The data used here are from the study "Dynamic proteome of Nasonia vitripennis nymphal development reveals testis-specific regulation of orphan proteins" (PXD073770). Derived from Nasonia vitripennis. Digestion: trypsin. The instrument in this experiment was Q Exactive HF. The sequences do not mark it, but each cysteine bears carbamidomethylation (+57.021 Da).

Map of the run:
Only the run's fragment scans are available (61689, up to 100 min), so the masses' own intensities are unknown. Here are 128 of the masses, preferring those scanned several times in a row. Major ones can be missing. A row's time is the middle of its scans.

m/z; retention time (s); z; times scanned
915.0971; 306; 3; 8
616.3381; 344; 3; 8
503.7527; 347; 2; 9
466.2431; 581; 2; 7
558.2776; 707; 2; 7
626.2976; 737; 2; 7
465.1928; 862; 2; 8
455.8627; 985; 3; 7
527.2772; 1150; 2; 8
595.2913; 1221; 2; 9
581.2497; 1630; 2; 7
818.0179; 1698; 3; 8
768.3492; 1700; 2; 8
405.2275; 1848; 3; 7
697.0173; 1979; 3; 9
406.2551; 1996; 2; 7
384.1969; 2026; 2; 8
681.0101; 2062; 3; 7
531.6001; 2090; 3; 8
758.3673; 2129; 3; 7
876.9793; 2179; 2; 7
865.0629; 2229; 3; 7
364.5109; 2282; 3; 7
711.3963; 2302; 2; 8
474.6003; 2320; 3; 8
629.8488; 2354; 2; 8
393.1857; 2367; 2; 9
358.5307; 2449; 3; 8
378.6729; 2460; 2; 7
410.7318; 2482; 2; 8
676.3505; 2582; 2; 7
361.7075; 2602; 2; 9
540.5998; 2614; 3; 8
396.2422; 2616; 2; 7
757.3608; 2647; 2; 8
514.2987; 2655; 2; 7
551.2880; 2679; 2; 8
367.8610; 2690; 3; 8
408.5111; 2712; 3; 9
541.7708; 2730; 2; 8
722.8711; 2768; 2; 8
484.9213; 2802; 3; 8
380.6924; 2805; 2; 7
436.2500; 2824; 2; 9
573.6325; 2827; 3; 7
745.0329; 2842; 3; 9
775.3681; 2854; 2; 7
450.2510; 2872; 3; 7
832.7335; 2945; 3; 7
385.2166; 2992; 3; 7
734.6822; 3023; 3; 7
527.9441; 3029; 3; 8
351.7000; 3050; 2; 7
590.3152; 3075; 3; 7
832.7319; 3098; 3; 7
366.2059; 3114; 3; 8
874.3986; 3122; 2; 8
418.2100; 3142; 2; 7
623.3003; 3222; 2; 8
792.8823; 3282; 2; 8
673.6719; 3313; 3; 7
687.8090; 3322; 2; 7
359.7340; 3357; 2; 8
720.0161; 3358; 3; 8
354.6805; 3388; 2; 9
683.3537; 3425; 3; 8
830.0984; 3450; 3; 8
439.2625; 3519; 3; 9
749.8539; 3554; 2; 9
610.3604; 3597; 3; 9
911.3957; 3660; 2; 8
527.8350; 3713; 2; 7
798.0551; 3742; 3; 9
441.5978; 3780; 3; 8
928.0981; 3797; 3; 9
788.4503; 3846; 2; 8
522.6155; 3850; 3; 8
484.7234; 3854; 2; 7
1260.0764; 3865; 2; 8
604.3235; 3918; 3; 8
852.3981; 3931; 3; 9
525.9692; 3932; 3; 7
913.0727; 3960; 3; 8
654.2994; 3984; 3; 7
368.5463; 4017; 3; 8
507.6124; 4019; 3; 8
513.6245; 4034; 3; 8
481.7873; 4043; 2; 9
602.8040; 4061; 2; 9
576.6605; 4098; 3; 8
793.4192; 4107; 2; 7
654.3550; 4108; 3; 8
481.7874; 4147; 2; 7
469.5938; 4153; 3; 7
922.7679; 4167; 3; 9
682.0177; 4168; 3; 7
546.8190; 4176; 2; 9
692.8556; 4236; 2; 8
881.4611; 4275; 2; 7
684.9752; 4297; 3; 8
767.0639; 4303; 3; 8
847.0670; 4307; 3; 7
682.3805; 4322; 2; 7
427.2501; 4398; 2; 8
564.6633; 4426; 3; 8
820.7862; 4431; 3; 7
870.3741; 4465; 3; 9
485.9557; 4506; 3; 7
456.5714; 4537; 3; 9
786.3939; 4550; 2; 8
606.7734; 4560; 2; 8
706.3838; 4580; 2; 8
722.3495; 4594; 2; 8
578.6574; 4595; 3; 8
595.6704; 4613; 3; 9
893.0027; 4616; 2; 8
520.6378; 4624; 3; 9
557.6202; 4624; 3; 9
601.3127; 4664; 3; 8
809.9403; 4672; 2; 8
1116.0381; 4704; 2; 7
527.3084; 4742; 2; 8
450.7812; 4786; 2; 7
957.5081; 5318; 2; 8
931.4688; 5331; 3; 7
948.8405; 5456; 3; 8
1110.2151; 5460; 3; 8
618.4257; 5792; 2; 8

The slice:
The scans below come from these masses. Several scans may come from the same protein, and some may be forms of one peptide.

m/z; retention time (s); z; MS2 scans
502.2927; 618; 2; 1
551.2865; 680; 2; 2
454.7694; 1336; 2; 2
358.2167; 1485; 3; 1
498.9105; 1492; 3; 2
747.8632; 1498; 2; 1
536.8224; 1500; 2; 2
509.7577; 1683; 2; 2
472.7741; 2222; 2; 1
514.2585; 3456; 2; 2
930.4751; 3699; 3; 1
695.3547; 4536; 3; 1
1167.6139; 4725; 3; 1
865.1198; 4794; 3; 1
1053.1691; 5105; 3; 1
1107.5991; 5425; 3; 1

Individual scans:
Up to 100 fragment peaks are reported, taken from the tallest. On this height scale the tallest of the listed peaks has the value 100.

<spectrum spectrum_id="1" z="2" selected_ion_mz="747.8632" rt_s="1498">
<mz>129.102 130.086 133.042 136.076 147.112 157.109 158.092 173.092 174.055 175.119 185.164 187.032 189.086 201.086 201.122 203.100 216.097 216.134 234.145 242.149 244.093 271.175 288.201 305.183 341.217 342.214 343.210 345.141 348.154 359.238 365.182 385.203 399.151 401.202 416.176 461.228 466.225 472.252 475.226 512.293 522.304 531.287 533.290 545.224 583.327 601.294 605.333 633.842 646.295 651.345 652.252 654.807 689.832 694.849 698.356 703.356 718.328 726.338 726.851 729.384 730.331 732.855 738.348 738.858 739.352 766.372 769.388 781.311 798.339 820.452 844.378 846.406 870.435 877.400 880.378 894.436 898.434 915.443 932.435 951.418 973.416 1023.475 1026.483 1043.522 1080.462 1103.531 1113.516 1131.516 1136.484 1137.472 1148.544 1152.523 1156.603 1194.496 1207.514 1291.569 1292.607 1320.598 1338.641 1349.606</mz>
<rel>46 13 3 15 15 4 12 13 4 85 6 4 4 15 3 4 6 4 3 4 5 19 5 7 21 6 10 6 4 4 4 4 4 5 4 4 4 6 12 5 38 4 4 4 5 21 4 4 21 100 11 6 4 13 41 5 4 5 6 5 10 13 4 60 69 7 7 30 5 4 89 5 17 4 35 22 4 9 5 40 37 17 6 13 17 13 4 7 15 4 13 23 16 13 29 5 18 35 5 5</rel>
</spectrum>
Match: VSREEQDEYALR, 0.99
Ions assigned:
| m/z | ion |
|---|---|
| 651.345 | y5 |
| 844.378 | b7 |
| 175.119 | y1 |
| 739.352 | precursor-NH3++ |
| 738.858 | precursor-H2O++ |
| 522.304 | y4 |
| 973.416 | b8 |
| 1320.598 | b11 |
| 1207.514 | b10 |
| 1152.523 | y9 |
| 894.436 | y7 |
| 601.294 | b5 |
| 646.295 | y10-NH3++ |
| 271.175 | y2-NH3 |
| 1292.607 | a11 |
| 1023.475 | y8 |
| 136.076 | Imm-Y |
| 1136.484 | b9 |
| 158.092 | y1-NH3 |
| 343.210 | b3 |
| 766.372 | y6 |
| 216.097 | internal QD-CO |
| 342.214 | y3-NH3 |
| 654.807 | y10++ |
| 472.252 | b4 |
| 244.093 | internal QD |
| 1291.569 | y10-NH3 |
| 288.201 | y2 |
| 157.109 | y1-H2O |
| 877.400 | y7-NH3 |
| 359.238 | y3 |
| 365.182 | b6++ |

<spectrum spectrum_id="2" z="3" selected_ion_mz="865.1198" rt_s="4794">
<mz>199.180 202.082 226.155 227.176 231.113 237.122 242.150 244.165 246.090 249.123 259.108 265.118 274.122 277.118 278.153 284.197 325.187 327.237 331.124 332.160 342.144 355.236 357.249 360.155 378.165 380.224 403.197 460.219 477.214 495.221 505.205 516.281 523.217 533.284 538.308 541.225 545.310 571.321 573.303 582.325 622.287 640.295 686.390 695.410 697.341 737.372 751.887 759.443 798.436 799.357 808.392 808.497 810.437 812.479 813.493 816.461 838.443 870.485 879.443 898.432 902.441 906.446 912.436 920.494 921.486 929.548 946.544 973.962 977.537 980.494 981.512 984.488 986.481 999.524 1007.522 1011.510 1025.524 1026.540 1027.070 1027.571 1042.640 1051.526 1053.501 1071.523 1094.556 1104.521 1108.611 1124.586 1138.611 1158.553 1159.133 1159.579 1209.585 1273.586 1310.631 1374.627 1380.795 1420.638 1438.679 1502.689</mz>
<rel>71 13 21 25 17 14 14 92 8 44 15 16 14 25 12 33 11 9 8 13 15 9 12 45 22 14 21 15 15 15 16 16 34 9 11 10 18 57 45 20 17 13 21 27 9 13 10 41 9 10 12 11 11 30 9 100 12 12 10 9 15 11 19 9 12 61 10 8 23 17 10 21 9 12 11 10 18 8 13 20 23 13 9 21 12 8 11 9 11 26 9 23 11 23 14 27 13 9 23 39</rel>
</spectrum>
Match: EFTYVSQDPKDQLLLGPAYAIPK, 0.99
Ions assigned:
| m/z | ion |
|---|---|
| 816.461 | y8 |
| 244.165 | y2 |
| 929.548 | y9 |
| 360.155 | b3-H2O |
| 249.123 | a2 |
| 759.443 | y7 |
| 523.217 | b4-H2O |
| 284.197 | internal LLG |
| 812.479 | y15++ |
| 695.410 | internal PKDQLL |
| 277.118 | b2 |
| 977.537 | y18++ |
| 1042.640 | y10 |
| 378.165 | b3 |
| 226.155 | y2-H2O |
| 403.197 | internal PAYA |
| 582.325 | internal PKDQL |
| 1027.571 | y19++ 13C |
| 622.287 | b5-H2O |
| 516.281 | internal PAYAI |
| 259.108 | b2-H2O |
| 380.224 | y7++ |
| 1380.795 | y13-H2O |
| 332.160 | internal PAY |
| 1027.070 | y19++ |
| 640.295 | b5 |
| 357.249 | y3 |
| 1108.611 | y20++ |
| 541.225 | b4 |
| 1420.638 | b12-H2O |
| 1159.133 | y21++ |
| 355.236 | internal QLL |
| 331.124 | internal SQD |

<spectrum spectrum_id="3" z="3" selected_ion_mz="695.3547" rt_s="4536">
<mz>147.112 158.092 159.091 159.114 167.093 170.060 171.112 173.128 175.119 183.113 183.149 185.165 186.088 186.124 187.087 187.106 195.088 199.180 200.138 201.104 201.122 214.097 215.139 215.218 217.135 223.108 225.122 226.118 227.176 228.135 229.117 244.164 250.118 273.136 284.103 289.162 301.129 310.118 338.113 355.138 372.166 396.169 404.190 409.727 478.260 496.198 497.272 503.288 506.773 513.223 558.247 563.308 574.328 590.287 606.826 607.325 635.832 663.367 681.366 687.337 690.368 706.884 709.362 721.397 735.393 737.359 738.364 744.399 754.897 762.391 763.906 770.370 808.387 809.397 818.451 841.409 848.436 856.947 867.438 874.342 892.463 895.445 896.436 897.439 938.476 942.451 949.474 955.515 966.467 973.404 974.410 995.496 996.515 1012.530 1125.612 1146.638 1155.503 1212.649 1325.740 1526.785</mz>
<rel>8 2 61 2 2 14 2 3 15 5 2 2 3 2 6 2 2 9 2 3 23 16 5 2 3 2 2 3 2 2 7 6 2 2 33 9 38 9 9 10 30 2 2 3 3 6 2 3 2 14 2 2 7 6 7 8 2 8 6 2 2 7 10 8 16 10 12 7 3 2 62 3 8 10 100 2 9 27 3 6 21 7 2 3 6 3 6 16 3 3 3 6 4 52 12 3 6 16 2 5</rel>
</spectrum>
Match: WNAWGGSLSIGHPFAATGVR, 0.99
Ions assigned:
| m/z | ion |
|---|---|
| 818.451 | y8 |
| 763.906 | y16++ |
| 159.091 | Imm-W |
| 1012.530 | y10 |
| 301.129 | b2 |
| 284.103 | b2-NH3 |
| 372.166 | b3 |
| 856.947 | y17++ |
| 201.122 | internal SL |
| 892.463 | y18++ |
| 955.515 | y9 |
| 1212.649 | y12 |
| 735.393 | y15++ |
| 175.119 | y1 |
| 1125.612 | y11 |
| 355.138 | b3-NH3 |
| 848.436 | y17-NH3++ |
| 607.325 | y12++ 13C |
| 721.397 | y7 |
| 663.367 | y13++ |
| 574.328 | y6 |
| 606.826 | y12++ |
| 706.884 | y14++ |
| 995.496 | y10-NH3 |
| 949.474 | y19++ |
| 938.476 | y9-NH3 |
| 1526.785 | y16 |
| 183.113 | internal SL-H2O |
| 754.897 | y16-H2O++ |
| 173.128 | internal SL-CO |
| 478.260 | y9++ |
| 409.727 | y8++ |
| 186.088 | internal NA |
| 503.288 | y5 |
| 1325.740 | y13 |
| 195.088 | internal GH |
| 506.773 | y10++ |
| 273.136 | a2 |
| 171.112 | internal IG |
| 167.093 | internal GH-CO |
| 158.092 | y1-NH3 |
| 558.247 | b4 |
| 563.308 | y11++ |

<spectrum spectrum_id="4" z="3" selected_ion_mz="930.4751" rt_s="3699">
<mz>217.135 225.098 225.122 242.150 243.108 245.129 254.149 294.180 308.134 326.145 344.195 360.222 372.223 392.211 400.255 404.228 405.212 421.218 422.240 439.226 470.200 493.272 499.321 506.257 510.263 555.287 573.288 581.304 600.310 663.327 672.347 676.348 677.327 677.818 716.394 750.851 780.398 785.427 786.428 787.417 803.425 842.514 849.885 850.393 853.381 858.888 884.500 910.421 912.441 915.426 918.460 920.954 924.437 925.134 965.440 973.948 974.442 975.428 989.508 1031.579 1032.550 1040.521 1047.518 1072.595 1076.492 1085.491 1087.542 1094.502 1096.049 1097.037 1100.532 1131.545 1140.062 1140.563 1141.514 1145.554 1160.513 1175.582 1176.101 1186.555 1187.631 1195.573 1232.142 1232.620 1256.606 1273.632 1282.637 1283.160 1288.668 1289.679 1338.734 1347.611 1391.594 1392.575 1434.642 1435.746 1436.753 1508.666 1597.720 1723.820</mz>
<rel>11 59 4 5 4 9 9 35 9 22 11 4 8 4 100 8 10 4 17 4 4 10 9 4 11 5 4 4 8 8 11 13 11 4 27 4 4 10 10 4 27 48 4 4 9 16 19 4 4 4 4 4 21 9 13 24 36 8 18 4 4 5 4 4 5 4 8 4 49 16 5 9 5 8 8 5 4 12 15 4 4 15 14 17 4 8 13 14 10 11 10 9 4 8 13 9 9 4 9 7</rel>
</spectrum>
Match: SHTLAAQAHQNGHFTDMVPFVVPGVK with an M+1 precursor, 0.99
Ions assigned:
| m/z | ion |
|---|---|
| 400.255 | y4 |
| 225.098 | b2 |
| 1096.049 | y20-NH3++ |
| 842.514 | y8 |
| 974.442 | b18++ 13C |
| 973.948 | b18++ |
| 326.145 | b3 |
| 858.888 | b16++ |
| 1232.142 | y23++ |
| 1282.637 | y24++ |
| 965.440 | b18-NH3++ |
| 1175.582 | y22++ |
| 344.195 | internal VPF |
| 677.327 | b13++ |
| 510.263 | b5 |
| 217.135 | internal PF-CO |
| 245.129 | internal PF |
| 499.321 | y5 |
| 254.149 | internal VPG |
| 308.134 | b3-H2O |
| 1436.753 | y13 13C |
| 1435.746 | y13 |
| 1131.545 | y21-NH3++ |
| 1140.563 | y21++ 13C |
| 1273.632 | y24-H2O++ |
| 1140.062 | y21++ |
| 1040.521 | y19++ |
| 1145.554 | b21++ |
| 850.393 | b16-NH3++ |
| 581.304 | b6 |
| 915.426 | b17-H2O++ |
| 750.851 | b14++ |
| 780.398 | b8 |
| 243.108 | internal QN |
| 439.226 | b4 |
| 849.885 | b16-H2O++ |
| 421.218 | b4-H2O |
| 1186.555 | b22-NH3++ |
| 1187.631 | y11 |

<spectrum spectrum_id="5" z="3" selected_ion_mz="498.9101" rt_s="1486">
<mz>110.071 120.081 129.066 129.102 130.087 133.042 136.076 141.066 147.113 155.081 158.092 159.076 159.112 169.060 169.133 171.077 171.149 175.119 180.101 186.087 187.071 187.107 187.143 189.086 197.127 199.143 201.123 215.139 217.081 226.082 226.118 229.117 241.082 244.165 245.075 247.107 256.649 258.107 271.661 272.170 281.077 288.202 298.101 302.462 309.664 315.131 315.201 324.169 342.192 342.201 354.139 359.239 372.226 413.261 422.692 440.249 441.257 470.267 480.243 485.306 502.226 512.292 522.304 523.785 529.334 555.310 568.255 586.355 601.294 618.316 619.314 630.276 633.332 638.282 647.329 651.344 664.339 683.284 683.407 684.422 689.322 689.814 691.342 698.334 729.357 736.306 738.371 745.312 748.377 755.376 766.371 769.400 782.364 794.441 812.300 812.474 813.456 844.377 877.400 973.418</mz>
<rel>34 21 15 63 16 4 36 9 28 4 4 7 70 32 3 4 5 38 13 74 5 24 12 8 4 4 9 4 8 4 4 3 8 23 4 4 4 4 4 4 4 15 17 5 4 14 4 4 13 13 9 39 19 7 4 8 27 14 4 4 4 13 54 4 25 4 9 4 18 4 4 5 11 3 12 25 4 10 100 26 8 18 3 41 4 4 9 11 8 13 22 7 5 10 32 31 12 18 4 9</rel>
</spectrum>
Same neutral mass as scan 1, in a different charge state and at about the same time. The peaks in common include scan 1's b7, b8, y1, y2, y3, y4, y5 and y6.
Match: VSREEQDEYALR, 0.99
Ions assigned:
| m/z | ion |
|---|---|
| 159.112 | a2 |
| 522.304 | y4 |
| 359.239 | y3 |
| 175.119 | y1 |
| 136.076 | Imm-Y |
| 651.344 | y5 |
| 187.107 | b2 |
| 766.371 | y6 |
| 844.377 | b7 |
| 689.814 | y11-NH3++ |
| 601.294 | b5 |
| 288.202 | y2 |
| 633.332 | y5-H2O |
| 973.418 | b8 |
| 689.322 | y11-H2O++ |
| 502.226 | internal SREE |
| 158.092 | y1-NH3 |
| 729.357 | b6 |
| 877.400 | y7-NH3 |
| 422.692 | b7++ |
Probably mixed in: GQEPTIGAPK/2 at m/z 499.27, with y1 147.113, b2 186.087, y2 244.165, b3 315.131, y3 315.201, y4 372.226, y5 485.306, y6 586.355, y7 683.407

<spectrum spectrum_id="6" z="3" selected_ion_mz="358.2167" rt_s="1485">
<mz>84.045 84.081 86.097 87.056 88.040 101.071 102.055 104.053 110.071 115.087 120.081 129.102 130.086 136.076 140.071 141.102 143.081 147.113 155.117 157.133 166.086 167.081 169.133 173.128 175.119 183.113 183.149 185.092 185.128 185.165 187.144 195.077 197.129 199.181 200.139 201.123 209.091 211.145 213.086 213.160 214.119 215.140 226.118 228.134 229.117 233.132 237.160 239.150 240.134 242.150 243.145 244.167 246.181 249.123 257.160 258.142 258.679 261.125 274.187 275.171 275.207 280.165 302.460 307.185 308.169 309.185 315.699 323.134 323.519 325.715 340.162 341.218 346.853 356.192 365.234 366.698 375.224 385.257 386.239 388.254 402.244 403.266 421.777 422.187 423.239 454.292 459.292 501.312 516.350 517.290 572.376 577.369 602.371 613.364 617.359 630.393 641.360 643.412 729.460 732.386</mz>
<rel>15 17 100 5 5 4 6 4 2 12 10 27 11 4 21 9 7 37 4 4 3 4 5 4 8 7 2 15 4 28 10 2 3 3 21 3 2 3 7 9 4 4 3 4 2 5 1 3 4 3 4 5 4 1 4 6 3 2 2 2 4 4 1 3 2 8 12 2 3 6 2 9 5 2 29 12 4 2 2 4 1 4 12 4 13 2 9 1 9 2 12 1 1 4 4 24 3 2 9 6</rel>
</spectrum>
Match: ETLVNLQKK, 0.99
Ions assigned:
| m/z | ion |
|---|---|
| 86.097 | Imm-L/I |
| 147.113 | y1 |
| 365.234 | y6++ |
| 129.102 | y1-H2O |
| 630.393 | y5 |
| 84.081 | Imm-K-NH3 |
| 84.045 | Imm-E-H2O |
| 421.777 | y7++ |
| 315.699 | y5++ |
| 130.086 | y1-NH3 |
| 516.350 | y4 |
| 729.460 | y6 |
| 213.086 | b2-H2O |
| 102.055 | a1 |
| 87.056 | Imm-N |
| 613.364 | y5-NH3 |
| 275.207 | y2 |
| 101.071 | Imm-Q |
| 403.266 | y3 |
| 307.185 | y5-NH3++ |
| 258.679 | y4++ |
| 386.239 | y3-NH3 |
| 356.192 | internal NLQ |
| 385.257 | y3-H2O |
Probably mixed in: NILDNKVEK/3 at m/z 358.20, with b2 228.134, b3 341.218, y3 375.224, y5 617.359, y6 732.386

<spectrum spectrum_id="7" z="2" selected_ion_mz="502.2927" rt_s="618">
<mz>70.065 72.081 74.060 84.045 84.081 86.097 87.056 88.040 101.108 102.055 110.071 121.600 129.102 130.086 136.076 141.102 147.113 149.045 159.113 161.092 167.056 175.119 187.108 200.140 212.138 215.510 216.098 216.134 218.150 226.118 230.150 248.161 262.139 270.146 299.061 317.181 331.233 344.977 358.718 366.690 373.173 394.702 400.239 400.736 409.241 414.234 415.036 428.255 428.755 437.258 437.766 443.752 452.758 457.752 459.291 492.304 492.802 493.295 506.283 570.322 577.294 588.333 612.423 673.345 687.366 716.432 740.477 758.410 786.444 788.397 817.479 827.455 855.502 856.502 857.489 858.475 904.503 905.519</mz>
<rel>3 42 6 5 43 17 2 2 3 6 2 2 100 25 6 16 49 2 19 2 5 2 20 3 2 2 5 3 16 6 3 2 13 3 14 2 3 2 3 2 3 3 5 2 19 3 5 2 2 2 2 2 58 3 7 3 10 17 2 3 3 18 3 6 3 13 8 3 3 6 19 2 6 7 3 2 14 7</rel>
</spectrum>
Match: VSTKEQLAK, 0.99
Ions assigned:
| m/z | ion |
|---|---|
| 129.102 | y1-H2O |
| 452.758 | y8++ |
| 147.113 | y1 |
| 84.081 | Imm-K-NH3 |
| 72.081 | Imm-V |
| 130.086 | y1-NH3 |
| 187.108 | b2 |
| 409.241 | y7++ |
| 817.479 | y7 |
| 159.113 | a2 |
| 588.333 | y5 |
| 86.097 | Imm-L/I |
| 218.150 | y2 |
| 904.503 | y8 |
| 716.432 | y6 |
| 459.291 | y4 |
| 74.060 | Imm-T |
| 673.345 | b6 |
| 102.055 | Imm-E |
| 400.239 | y7-H2O++ |
| 84.045 | Imm-E-H2O |
| 270.146 | b3-H2O |
| 570.322 | y5-H2O |
| 200.140 | y2-H2O |
| 101.108 | Imm-K |
| 786.444 | b7 |
| 331.233 | y3 |
| 230.150 | y4++ |
| 358.718 | y6++ |
| 443.752 | y8-H2O++ |
| 317.181 | internal STK |

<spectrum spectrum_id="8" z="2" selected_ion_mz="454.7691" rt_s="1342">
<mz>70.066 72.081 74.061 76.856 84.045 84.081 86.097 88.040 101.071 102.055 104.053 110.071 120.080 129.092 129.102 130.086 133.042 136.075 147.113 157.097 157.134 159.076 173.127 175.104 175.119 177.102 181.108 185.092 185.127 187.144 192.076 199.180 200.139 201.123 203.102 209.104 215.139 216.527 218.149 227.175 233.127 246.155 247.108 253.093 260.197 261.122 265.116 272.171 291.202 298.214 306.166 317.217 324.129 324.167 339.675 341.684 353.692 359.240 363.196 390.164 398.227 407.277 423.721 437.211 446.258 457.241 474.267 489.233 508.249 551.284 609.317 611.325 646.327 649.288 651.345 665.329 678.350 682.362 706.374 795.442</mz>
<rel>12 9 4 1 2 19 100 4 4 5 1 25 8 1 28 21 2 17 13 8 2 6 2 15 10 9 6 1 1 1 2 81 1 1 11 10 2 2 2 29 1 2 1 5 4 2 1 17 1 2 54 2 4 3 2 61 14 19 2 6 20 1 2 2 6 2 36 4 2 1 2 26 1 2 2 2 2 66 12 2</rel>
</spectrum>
Match: LIAHDLAR, 0.99
Ions assigned:
| m/z | ion |
|---|---|
| 86.097 | Imm-L/I |
| 199.180 | a2 |
| 682.362 | y6 |
| 341.684 | y6++ |
| 306.166 | y5++ |
| 474.267 | y4 |
| 227.175 | b2 |
| 611.325 | y5 |
| 110.071 | Imm-H |
| 398.227 | y7++ |
| 359.240 | y3 |
| 209.104 | internal AH |
| 175.119 | y1 |
| 446.258 | precursor-NH3++ |
| 181.108 | internal AH-CO |
| 253.093 | internal HD |
| 324.129 | internal AHD |
| 88.040 | Imm-D |
| 157.134 | internal IA-CO |
| 795.442 | y7 |
| 457.241 | y4-NH3 |
| 665.329 | y6-NH3 |
| 437.211 | internal IAHD |
| 298.214 | b3 |
| 246.155 | y2 |
| 185.127 | internal IA |

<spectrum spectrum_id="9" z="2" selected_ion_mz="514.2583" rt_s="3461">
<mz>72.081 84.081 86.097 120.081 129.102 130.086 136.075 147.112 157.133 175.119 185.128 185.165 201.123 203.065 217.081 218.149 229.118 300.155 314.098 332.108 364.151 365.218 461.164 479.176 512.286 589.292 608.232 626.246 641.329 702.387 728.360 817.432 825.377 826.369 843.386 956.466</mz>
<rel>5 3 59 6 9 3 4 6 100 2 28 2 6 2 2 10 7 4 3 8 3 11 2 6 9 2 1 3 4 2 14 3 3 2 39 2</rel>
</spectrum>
Match: ALDSEFFAK, 0.99
Ions assigned:
| m/z | ion |
|---|---|
| 157.133 | a2 |
| 86.097 | Imm-L/I |
| 843.386 | y7 |
| 185.128 | b2 |
| 728.360 | y6 |
| 365.218 | y3 |
| 218.149 | y2 |
| 512.286 | y4 |
| 129.102 | y1-H2O |
| 332.108 | internal DSE |
| 229.118 | internal LD |
| 120.081 | Imm-F |
| 479.176 | internal DSEF |
| 147.112 | y1 |
| 201.123 | y2-NH3 |
| 300.155 | b3 |
| 641.329 | y5 |
| 314.098 | internal DSE-H2O |
| 825.377 | y7-H2O |
| 364.151 | internal SEF |
| 84.081 | Imm-K-NH3 |
| 130.086 | y1-NH3 |
| 203.065 | internal DS |
| 217.081 | internal SE |
| 956.466 | y8 |

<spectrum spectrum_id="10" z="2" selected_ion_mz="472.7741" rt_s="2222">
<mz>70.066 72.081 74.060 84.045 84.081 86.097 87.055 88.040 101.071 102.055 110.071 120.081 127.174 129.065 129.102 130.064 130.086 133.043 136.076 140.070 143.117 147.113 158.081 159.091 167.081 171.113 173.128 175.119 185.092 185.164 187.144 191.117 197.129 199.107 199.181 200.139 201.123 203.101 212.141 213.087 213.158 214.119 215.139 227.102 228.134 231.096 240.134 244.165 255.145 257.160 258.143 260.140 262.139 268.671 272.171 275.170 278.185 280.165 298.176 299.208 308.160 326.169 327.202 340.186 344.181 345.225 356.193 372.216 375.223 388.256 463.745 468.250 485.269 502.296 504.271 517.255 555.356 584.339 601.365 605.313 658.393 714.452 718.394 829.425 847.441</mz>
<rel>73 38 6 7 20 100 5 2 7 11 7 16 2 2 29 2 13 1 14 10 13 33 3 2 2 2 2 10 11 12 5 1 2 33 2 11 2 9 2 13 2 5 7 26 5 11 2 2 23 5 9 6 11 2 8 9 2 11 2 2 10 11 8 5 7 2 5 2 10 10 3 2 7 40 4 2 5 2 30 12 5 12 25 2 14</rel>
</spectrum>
Relative to scan 6, the neutral mass is about 128.09 Da lighter. Recurring here: that scan's y1. Moved by the same mass: scan 6's y3 to 275.170 (y2 here), y4 to 388.256 (y3 here), y5 to 502.296 (y4 here), y6 to 601.365 (y5 here).
Match: ETLVNLQK, 0.99
Ions assigned:
| m/z | ion |
|---|---|
| 86.097 | Imm-L/I |
| 502.296 | y4 |
| 72.081 | Imm-V |
| 147.113 | y1 |
| 601.365 | y5 |
| 129.102 | y1-H2O |
| 84.081 | Imm-K-NH3 |
| 213.087 | b2-H2O |
| 130.086 | y1-NH3 |
| 714.452 | y6 |
| 326.169 | b3-H2O |
| 102.055 | a1 |
| 231.096 | b2 |
| 388.256 | y3 |
| 275.170 | y2 |
| 203.101 | a2 |
| 258.143 | y2-NH3 |
| 327.202 | internal LVN |
| 485.269 | y4-NH3 |
| 344.181 | b3 |
| 101.071 | Imm-Q |
| 84.045 | Imm-E-H2O |
| 74.060 | Imm-T |
| 257.160 | y2-H2O |
| 87.055 | Imm-N |
| 356.193 | internal NLQ |
| 584.339 | y5-NH3 |

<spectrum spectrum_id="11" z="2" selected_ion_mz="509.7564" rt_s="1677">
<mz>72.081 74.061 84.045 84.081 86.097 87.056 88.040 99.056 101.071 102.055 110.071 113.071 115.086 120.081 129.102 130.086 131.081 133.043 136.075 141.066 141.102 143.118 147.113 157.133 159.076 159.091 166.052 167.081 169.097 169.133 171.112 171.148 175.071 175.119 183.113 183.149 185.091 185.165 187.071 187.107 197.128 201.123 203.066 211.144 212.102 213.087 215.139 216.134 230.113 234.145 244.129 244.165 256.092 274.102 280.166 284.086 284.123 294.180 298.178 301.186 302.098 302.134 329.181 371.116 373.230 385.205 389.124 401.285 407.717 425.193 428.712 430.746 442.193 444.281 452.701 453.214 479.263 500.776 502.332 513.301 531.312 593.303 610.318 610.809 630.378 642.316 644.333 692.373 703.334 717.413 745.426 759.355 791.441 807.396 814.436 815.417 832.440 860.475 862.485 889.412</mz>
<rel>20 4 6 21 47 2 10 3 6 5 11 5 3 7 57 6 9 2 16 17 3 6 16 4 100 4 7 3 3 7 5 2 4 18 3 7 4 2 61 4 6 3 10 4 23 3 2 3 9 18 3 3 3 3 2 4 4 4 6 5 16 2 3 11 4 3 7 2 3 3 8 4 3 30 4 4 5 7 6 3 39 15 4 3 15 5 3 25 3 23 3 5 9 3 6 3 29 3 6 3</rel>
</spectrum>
Match: unknown

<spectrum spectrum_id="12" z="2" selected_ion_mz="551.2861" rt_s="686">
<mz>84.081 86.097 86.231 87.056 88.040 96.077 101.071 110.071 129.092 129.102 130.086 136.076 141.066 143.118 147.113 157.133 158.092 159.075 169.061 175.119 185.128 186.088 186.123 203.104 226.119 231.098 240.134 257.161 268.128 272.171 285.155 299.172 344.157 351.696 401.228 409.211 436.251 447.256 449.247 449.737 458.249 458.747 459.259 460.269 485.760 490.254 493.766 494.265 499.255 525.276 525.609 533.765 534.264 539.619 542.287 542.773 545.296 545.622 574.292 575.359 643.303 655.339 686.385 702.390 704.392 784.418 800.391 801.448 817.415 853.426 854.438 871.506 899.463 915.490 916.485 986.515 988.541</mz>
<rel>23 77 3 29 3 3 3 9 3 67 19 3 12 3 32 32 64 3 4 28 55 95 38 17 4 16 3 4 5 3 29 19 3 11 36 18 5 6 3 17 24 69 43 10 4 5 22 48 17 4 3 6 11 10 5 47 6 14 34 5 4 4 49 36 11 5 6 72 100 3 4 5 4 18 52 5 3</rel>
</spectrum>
Match: NAVDKDNGIR, 0.99
Ions assigned:
| m/z | ion |
|---|---|
| 817.415 | y7 |
| 186.088 | b2 |
| 86.097 | Imm-L/I |
| 458.747 | y8++ |
| 158.092 | a2 |
| 916.485 | y8 |
| 494.265 | y9++ |
| 542.773 | precursor-NH3++ |
| 702.390 | y6 |
| 574.292 | y5 |
| 87.056 | a1 |
| 285.155 | b3 |
| 175.119 | y1 |
| 84.081 | Imm-K-NH3 |
| 409.211 | y7++ |
| 449.737 | y8-H2O++ |
| 351.696 | y6++ |
| 800.391 | y7-NH3 |
| 268.128 | b3-NH3 |
| 542.287 | precursor-H2O++ |
| 169.061 | b2-NH3 |
| 643.303 | b6 |
| 899.463 | y8-NH3 |
| 257.161 | a3 |
| 88.040 | Imm-D |
Probably mixed in: IANPEKNSVK/2 at m/z 550.31, with y1 147.113, b2 185.128, b3 299.172, y4 447.256, y6 704.392, y7 801.448, b8 854.438, y8 915.490

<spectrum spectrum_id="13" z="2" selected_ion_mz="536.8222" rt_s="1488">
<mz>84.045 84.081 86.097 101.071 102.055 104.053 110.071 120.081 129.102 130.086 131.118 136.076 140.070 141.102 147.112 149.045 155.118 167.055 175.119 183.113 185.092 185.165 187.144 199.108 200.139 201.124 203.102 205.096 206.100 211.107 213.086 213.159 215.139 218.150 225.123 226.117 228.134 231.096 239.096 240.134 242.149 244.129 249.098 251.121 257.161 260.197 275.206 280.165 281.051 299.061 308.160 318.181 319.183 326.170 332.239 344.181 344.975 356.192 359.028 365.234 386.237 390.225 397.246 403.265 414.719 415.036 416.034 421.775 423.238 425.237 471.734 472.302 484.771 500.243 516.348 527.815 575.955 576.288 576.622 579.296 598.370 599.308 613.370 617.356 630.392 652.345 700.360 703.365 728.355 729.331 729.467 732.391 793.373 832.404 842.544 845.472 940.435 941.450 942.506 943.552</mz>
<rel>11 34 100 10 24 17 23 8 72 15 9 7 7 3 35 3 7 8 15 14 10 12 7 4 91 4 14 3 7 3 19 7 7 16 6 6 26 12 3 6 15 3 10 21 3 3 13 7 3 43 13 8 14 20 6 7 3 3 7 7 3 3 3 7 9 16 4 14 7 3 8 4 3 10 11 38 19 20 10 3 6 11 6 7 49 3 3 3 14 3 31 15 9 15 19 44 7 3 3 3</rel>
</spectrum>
The same neutral mass as scan 6, at another charge and at about the same time. The peaks in common include that scan's y1, y2, y3, y4, y5, y6, y6++ and y7++.
Match: ETLVNLQKK, 0.99
Ions assigned:
| m/z | ion |
|---|---|
| 86.097 | Imm-L/I |
| 129.102 | y1-H2O |
| 630.392 | y5 |
| 527.815 | precursor-H2O++ |
| 147.112 | y1 |
| 84.081 | Imm-K-NH3 |
| 729.467 | y6 |
| 102.055 | a1 |
| 326.170 | b3-H2O |
| 213.086 | b2-H2O |
| 842.544 | y7 |
| 130.086 | y1-NH3 |
| 421.775 | y7++ |
| 203.102 | a2 |
| 275.206 | y2 |
| 231.096 | b2 |
| 516.348 | y4 |
| 84.045 | Imm-E-H2O |
| 101.071 | Imm-Q |
| 365.234 | y6++ |
| 344.181 | b3 |
| 403.265 | y3 |
| 613.370 | y5-NH3 |
| 472.302 | y8++ |
| 356.192 | internal NLQ |
| 425.237 | b4-H2O |
| 386.237 | y3-NH3 |

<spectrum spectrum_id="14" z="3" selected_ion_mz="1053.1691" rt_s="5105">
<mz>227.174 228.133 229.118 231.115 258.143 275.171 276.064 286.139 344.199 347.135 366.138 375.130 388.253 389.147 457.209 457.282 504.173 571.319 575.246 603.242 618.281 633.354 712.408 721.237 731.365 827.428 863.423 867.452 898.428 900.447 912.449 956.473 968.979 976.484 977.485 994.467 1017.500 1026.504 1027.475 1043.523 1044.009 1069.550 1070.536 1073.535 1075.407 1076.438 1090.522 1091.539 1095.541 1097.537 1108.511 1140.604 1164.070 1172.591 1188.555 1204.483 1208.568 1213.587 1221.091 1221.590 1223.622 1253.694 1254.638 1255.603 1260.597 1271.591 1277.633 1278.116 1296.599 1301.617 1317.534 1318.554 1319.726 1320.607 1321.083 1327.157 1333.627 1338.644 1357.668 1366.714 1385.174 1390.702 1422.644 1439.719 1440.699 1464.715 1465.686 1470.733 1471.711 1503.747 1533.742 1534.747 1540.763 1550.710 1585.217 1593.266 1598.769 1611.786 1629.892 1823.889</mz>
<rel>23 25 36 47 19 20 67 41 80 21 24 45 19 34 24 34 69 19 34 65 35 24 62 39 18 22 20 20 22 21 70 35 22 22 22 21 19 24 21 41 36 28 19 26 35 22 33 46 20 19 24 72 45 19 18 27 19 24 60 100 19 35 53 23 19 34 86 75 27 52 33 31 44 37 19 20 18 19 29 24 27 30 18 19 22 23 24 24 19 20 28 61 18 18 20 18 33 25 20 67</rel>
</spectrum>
Match: DICDVINFENLPDATGKYDQMSELLQK with an M+1 precursor, 0.90; DICDVIN[Deamidated]FENLPDATGKYDQMSELLQK, 0.05
Ions assigned for the leading candidate:
| m/z | ion |
|---|---|
| 1221.590 | y21++ 13C |
| 1277.633 | y22++ |
| 912.449 | y16++ |
| 504.173 | b4 |
| 1823.889 | y16 |
| 603.242 | b5 |
| 1221.091 | y21++ |
| 1091.539 | y9 |
| 1164.070 | y20++ |
| 375.130 | internal CDV |
| 229.118 | b2 |
| 575.246 | a5 |
| 389.147 | b3 |
| 1090.522 | y19++ |
| 1073.535 | y9-H2O |
| 1611.786 | y14 |
| 1464.715 | y25++ |
| 968.979 | y17++ |
| 347.135 | internal QMS |
| 275.171 | y2 |
| 1327.157 | y23++ |
| 258.143 | y2-NH3 |
| 1439.719 | y12 |
| 388.253 | y3 |
| 1017.500 | y18-NH3++ |
| 1333.627 | b11 |
| 1540.763 | y13 |

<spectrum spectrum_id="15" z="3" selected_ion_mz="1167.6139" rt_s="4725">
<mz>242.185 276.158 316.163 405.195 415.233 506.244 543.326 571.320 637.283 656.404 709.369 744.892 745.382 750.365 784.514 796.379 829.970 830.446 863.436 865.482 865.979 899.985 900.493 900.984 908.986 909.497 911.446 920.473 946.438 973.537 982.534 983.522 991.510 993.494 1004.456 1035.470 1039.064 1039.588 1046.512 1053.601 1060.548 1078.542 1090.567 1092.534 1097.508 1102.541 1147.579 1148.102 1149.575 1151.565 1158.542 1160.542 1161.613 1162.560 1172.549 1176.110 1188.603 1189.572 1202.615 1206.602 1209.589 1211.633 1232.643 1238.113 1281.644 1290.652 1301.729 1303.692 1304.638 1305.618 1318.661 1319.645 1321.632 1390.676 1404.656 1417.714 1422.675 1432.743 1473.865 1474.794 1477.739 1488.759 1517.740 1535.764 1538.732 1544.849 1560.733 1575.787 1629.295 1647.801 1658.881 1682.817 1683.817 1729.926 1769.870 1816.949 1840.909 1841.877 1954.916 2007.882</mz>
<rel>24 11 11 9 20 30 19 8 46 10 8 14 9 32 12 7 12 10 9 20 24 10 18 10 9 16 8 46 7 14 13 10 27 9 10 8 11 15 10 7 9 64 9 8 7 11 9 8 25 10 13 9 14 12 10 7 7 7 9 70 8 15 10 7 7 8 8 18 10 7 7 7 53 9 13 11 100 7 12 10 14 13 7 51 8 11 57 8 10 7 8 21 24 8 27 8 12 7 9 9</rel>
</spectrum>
Match: LKPAFVKPYGTVTAANASFLTDGASAGLIMTEEK with an M+2 precursor, 0.95
Ions assigned:
| m/z | ion |
|---|---|
| 1422.675 | y14 |
| 1206.602 | y12 |
| 1078.542 | y10 |
| 1321.632 | y13 |
| 1535.764 | y15 |
| 920.473 | y8 |
| 637.283 | y5 |
| 750.365 | y6 |
| 506.244 | y4 |
| 991.510 | y9 |
| 1769.870 | y17 |
| 1149.575 | y11 |
| 865.979 | b17++ 13C |
| 242.185 | b2 |
| 1683.817 | y16 13C |
| 1682.817 | y16 |
| 865.482 | b17++ |
| 415.233 | internal PAFV |
| 543.326 | internal PAFVK |
| 900.493 | b18-NH3++ |
| 973.537 | b19-H2O++ |
| 982.534 | b19++ |
| 1488.759 | b30-NH3++ |
| 1404.656 | y14-H2O |
| 784.514 | b7 |
| 829.970 | b16++ |
| 1473.865 | b14 |
| 1840.909 | y18 |
| 276.158 | y2 |
| 1039.064 | b20++ |
| 316.163 | internal PAF |
| 1629.295 | y32++ |
| 656.404 | b6 |
| 899.985 | b18-H2O++ |
| 1202.615 | b24-NH3++ |
| 405.195 | y3 |
| 1060.548 | y10-H2O |
| 1954.916 | y19 |
| 908.986 | b18++ |
| 1188.603 | y12-H2O |
| 1189.572 | y12-NH3 |
| 1517.740 | y15-H2O |
| 1281.644 | b26-NH3++ |

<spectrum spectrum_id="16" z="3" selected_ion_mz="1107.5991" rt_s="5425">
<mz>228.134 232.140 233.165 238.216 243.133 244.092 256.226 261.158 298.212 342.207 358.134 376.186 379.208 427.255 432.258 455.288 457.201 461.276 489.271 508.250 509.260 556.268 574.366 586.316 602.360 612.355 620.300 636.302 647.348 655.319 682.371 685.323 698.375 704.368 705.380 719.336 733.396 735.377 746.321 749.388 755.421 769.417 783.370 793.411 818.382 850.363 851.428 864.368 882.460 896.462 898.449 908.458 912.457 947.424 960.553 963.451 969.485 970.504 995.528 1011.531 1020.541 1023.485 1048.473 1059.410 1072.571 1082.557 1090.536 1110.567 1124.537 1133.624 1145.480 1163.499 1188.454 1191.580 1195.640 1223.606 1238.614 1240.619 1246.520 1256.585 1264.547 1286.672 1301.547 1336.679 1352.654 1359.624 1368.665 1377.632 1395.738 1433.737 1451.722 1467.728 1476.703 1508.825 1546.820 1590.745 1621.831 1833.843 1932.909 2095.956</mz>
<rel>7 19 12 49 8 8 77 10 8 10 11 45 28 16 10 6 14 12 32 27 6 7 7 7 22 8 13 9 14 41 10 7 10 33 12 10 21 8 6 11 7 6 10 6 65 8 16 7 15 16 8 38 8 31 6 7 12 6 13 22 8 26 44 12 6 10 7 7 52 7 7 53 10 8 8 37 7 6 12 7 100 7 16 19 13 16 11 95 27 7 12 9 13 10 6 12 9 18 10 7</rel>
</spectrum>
Match: none found

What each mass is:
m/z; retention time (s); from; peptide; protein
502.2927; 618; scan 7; VSTKEQLAK; acetyl-CoA C-acyltransferase (A0A7M7GBC1)
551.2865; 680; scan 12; NAVDKDNGIR; acetyl-CoA C-acyltransferase (A0A7M7GBC1)
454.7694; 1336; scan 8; LIAHDLAR; acetyl-CoA C-acyltransferase (A0A7M7GBC1)
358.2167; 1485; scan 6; ETLVNLQKK; acetyl-CoA C-acyltransferase (A0A7M7GBC1)
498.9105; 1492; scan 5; VSREEQDEYALR; acetyl-CoA C-acyltransferase (A0A7M7GBC1)
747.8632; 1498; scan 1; VSREEQDEYALR; acetyl-CoA C-acyltransferase (A0A7M7GBC1)
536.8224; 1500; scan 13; ETLVNLQKK; acetyl-CoA C-acyltransferase (A0A7M7GBC1)
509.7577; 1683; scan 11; unassigned; -
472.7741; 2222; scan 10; ETLVNLQK; acetyl-CoA C-acyltransferase (A0A7M7GBC1)
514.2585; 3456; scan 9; ALDSEFFAK; acetyl-CoA C-acyltransferase (A0A7M7GBC1)
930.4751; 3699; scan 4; SHTLAAQAHQNGHFTDMVPFVVPGVK with an M+1 precursor; acetyl-CoA C-acyltransferase (A0A7M7GBC1)
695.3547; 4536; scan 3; WNAWGGSLSIGHPFAATGVR; acetyl-CoA C-acyltransferase (A0A7M7GBC1)
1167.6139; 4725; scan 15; LKPAFVKPYGTVTAANASFLTDGASAGLIMTEEK with an M+2 precursor; acetyl-CoA C-acyltransferase (A0A7M7GBC1)
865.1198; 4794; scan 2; EFTYVSQDPKDQLLLGPAYAIPK; acetyl-CoA C-acyltransferase (A0A7M7GBC1)
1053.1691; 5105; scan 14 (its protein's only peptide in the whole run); DICDVINFENLPDATGKYDQMSELLQK with an M+1 precursor; PSP proline-rich domain-containing protein (A0A7M7GBA1) (rests on one peptide)
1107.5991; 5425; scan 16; unassigned; -

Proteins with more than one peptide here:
- Scans 1, 2, 3, 4, 5, 6, 7, 8, 9, 10, 12, 13 and 15: 11 peptides of acetyl-CoA C-acyltransferase (100115579, A0A7M7GBC1). These scans cover residues 67-83, 229-319, 333-355, 386-394 and 411-430 of its 471 residues.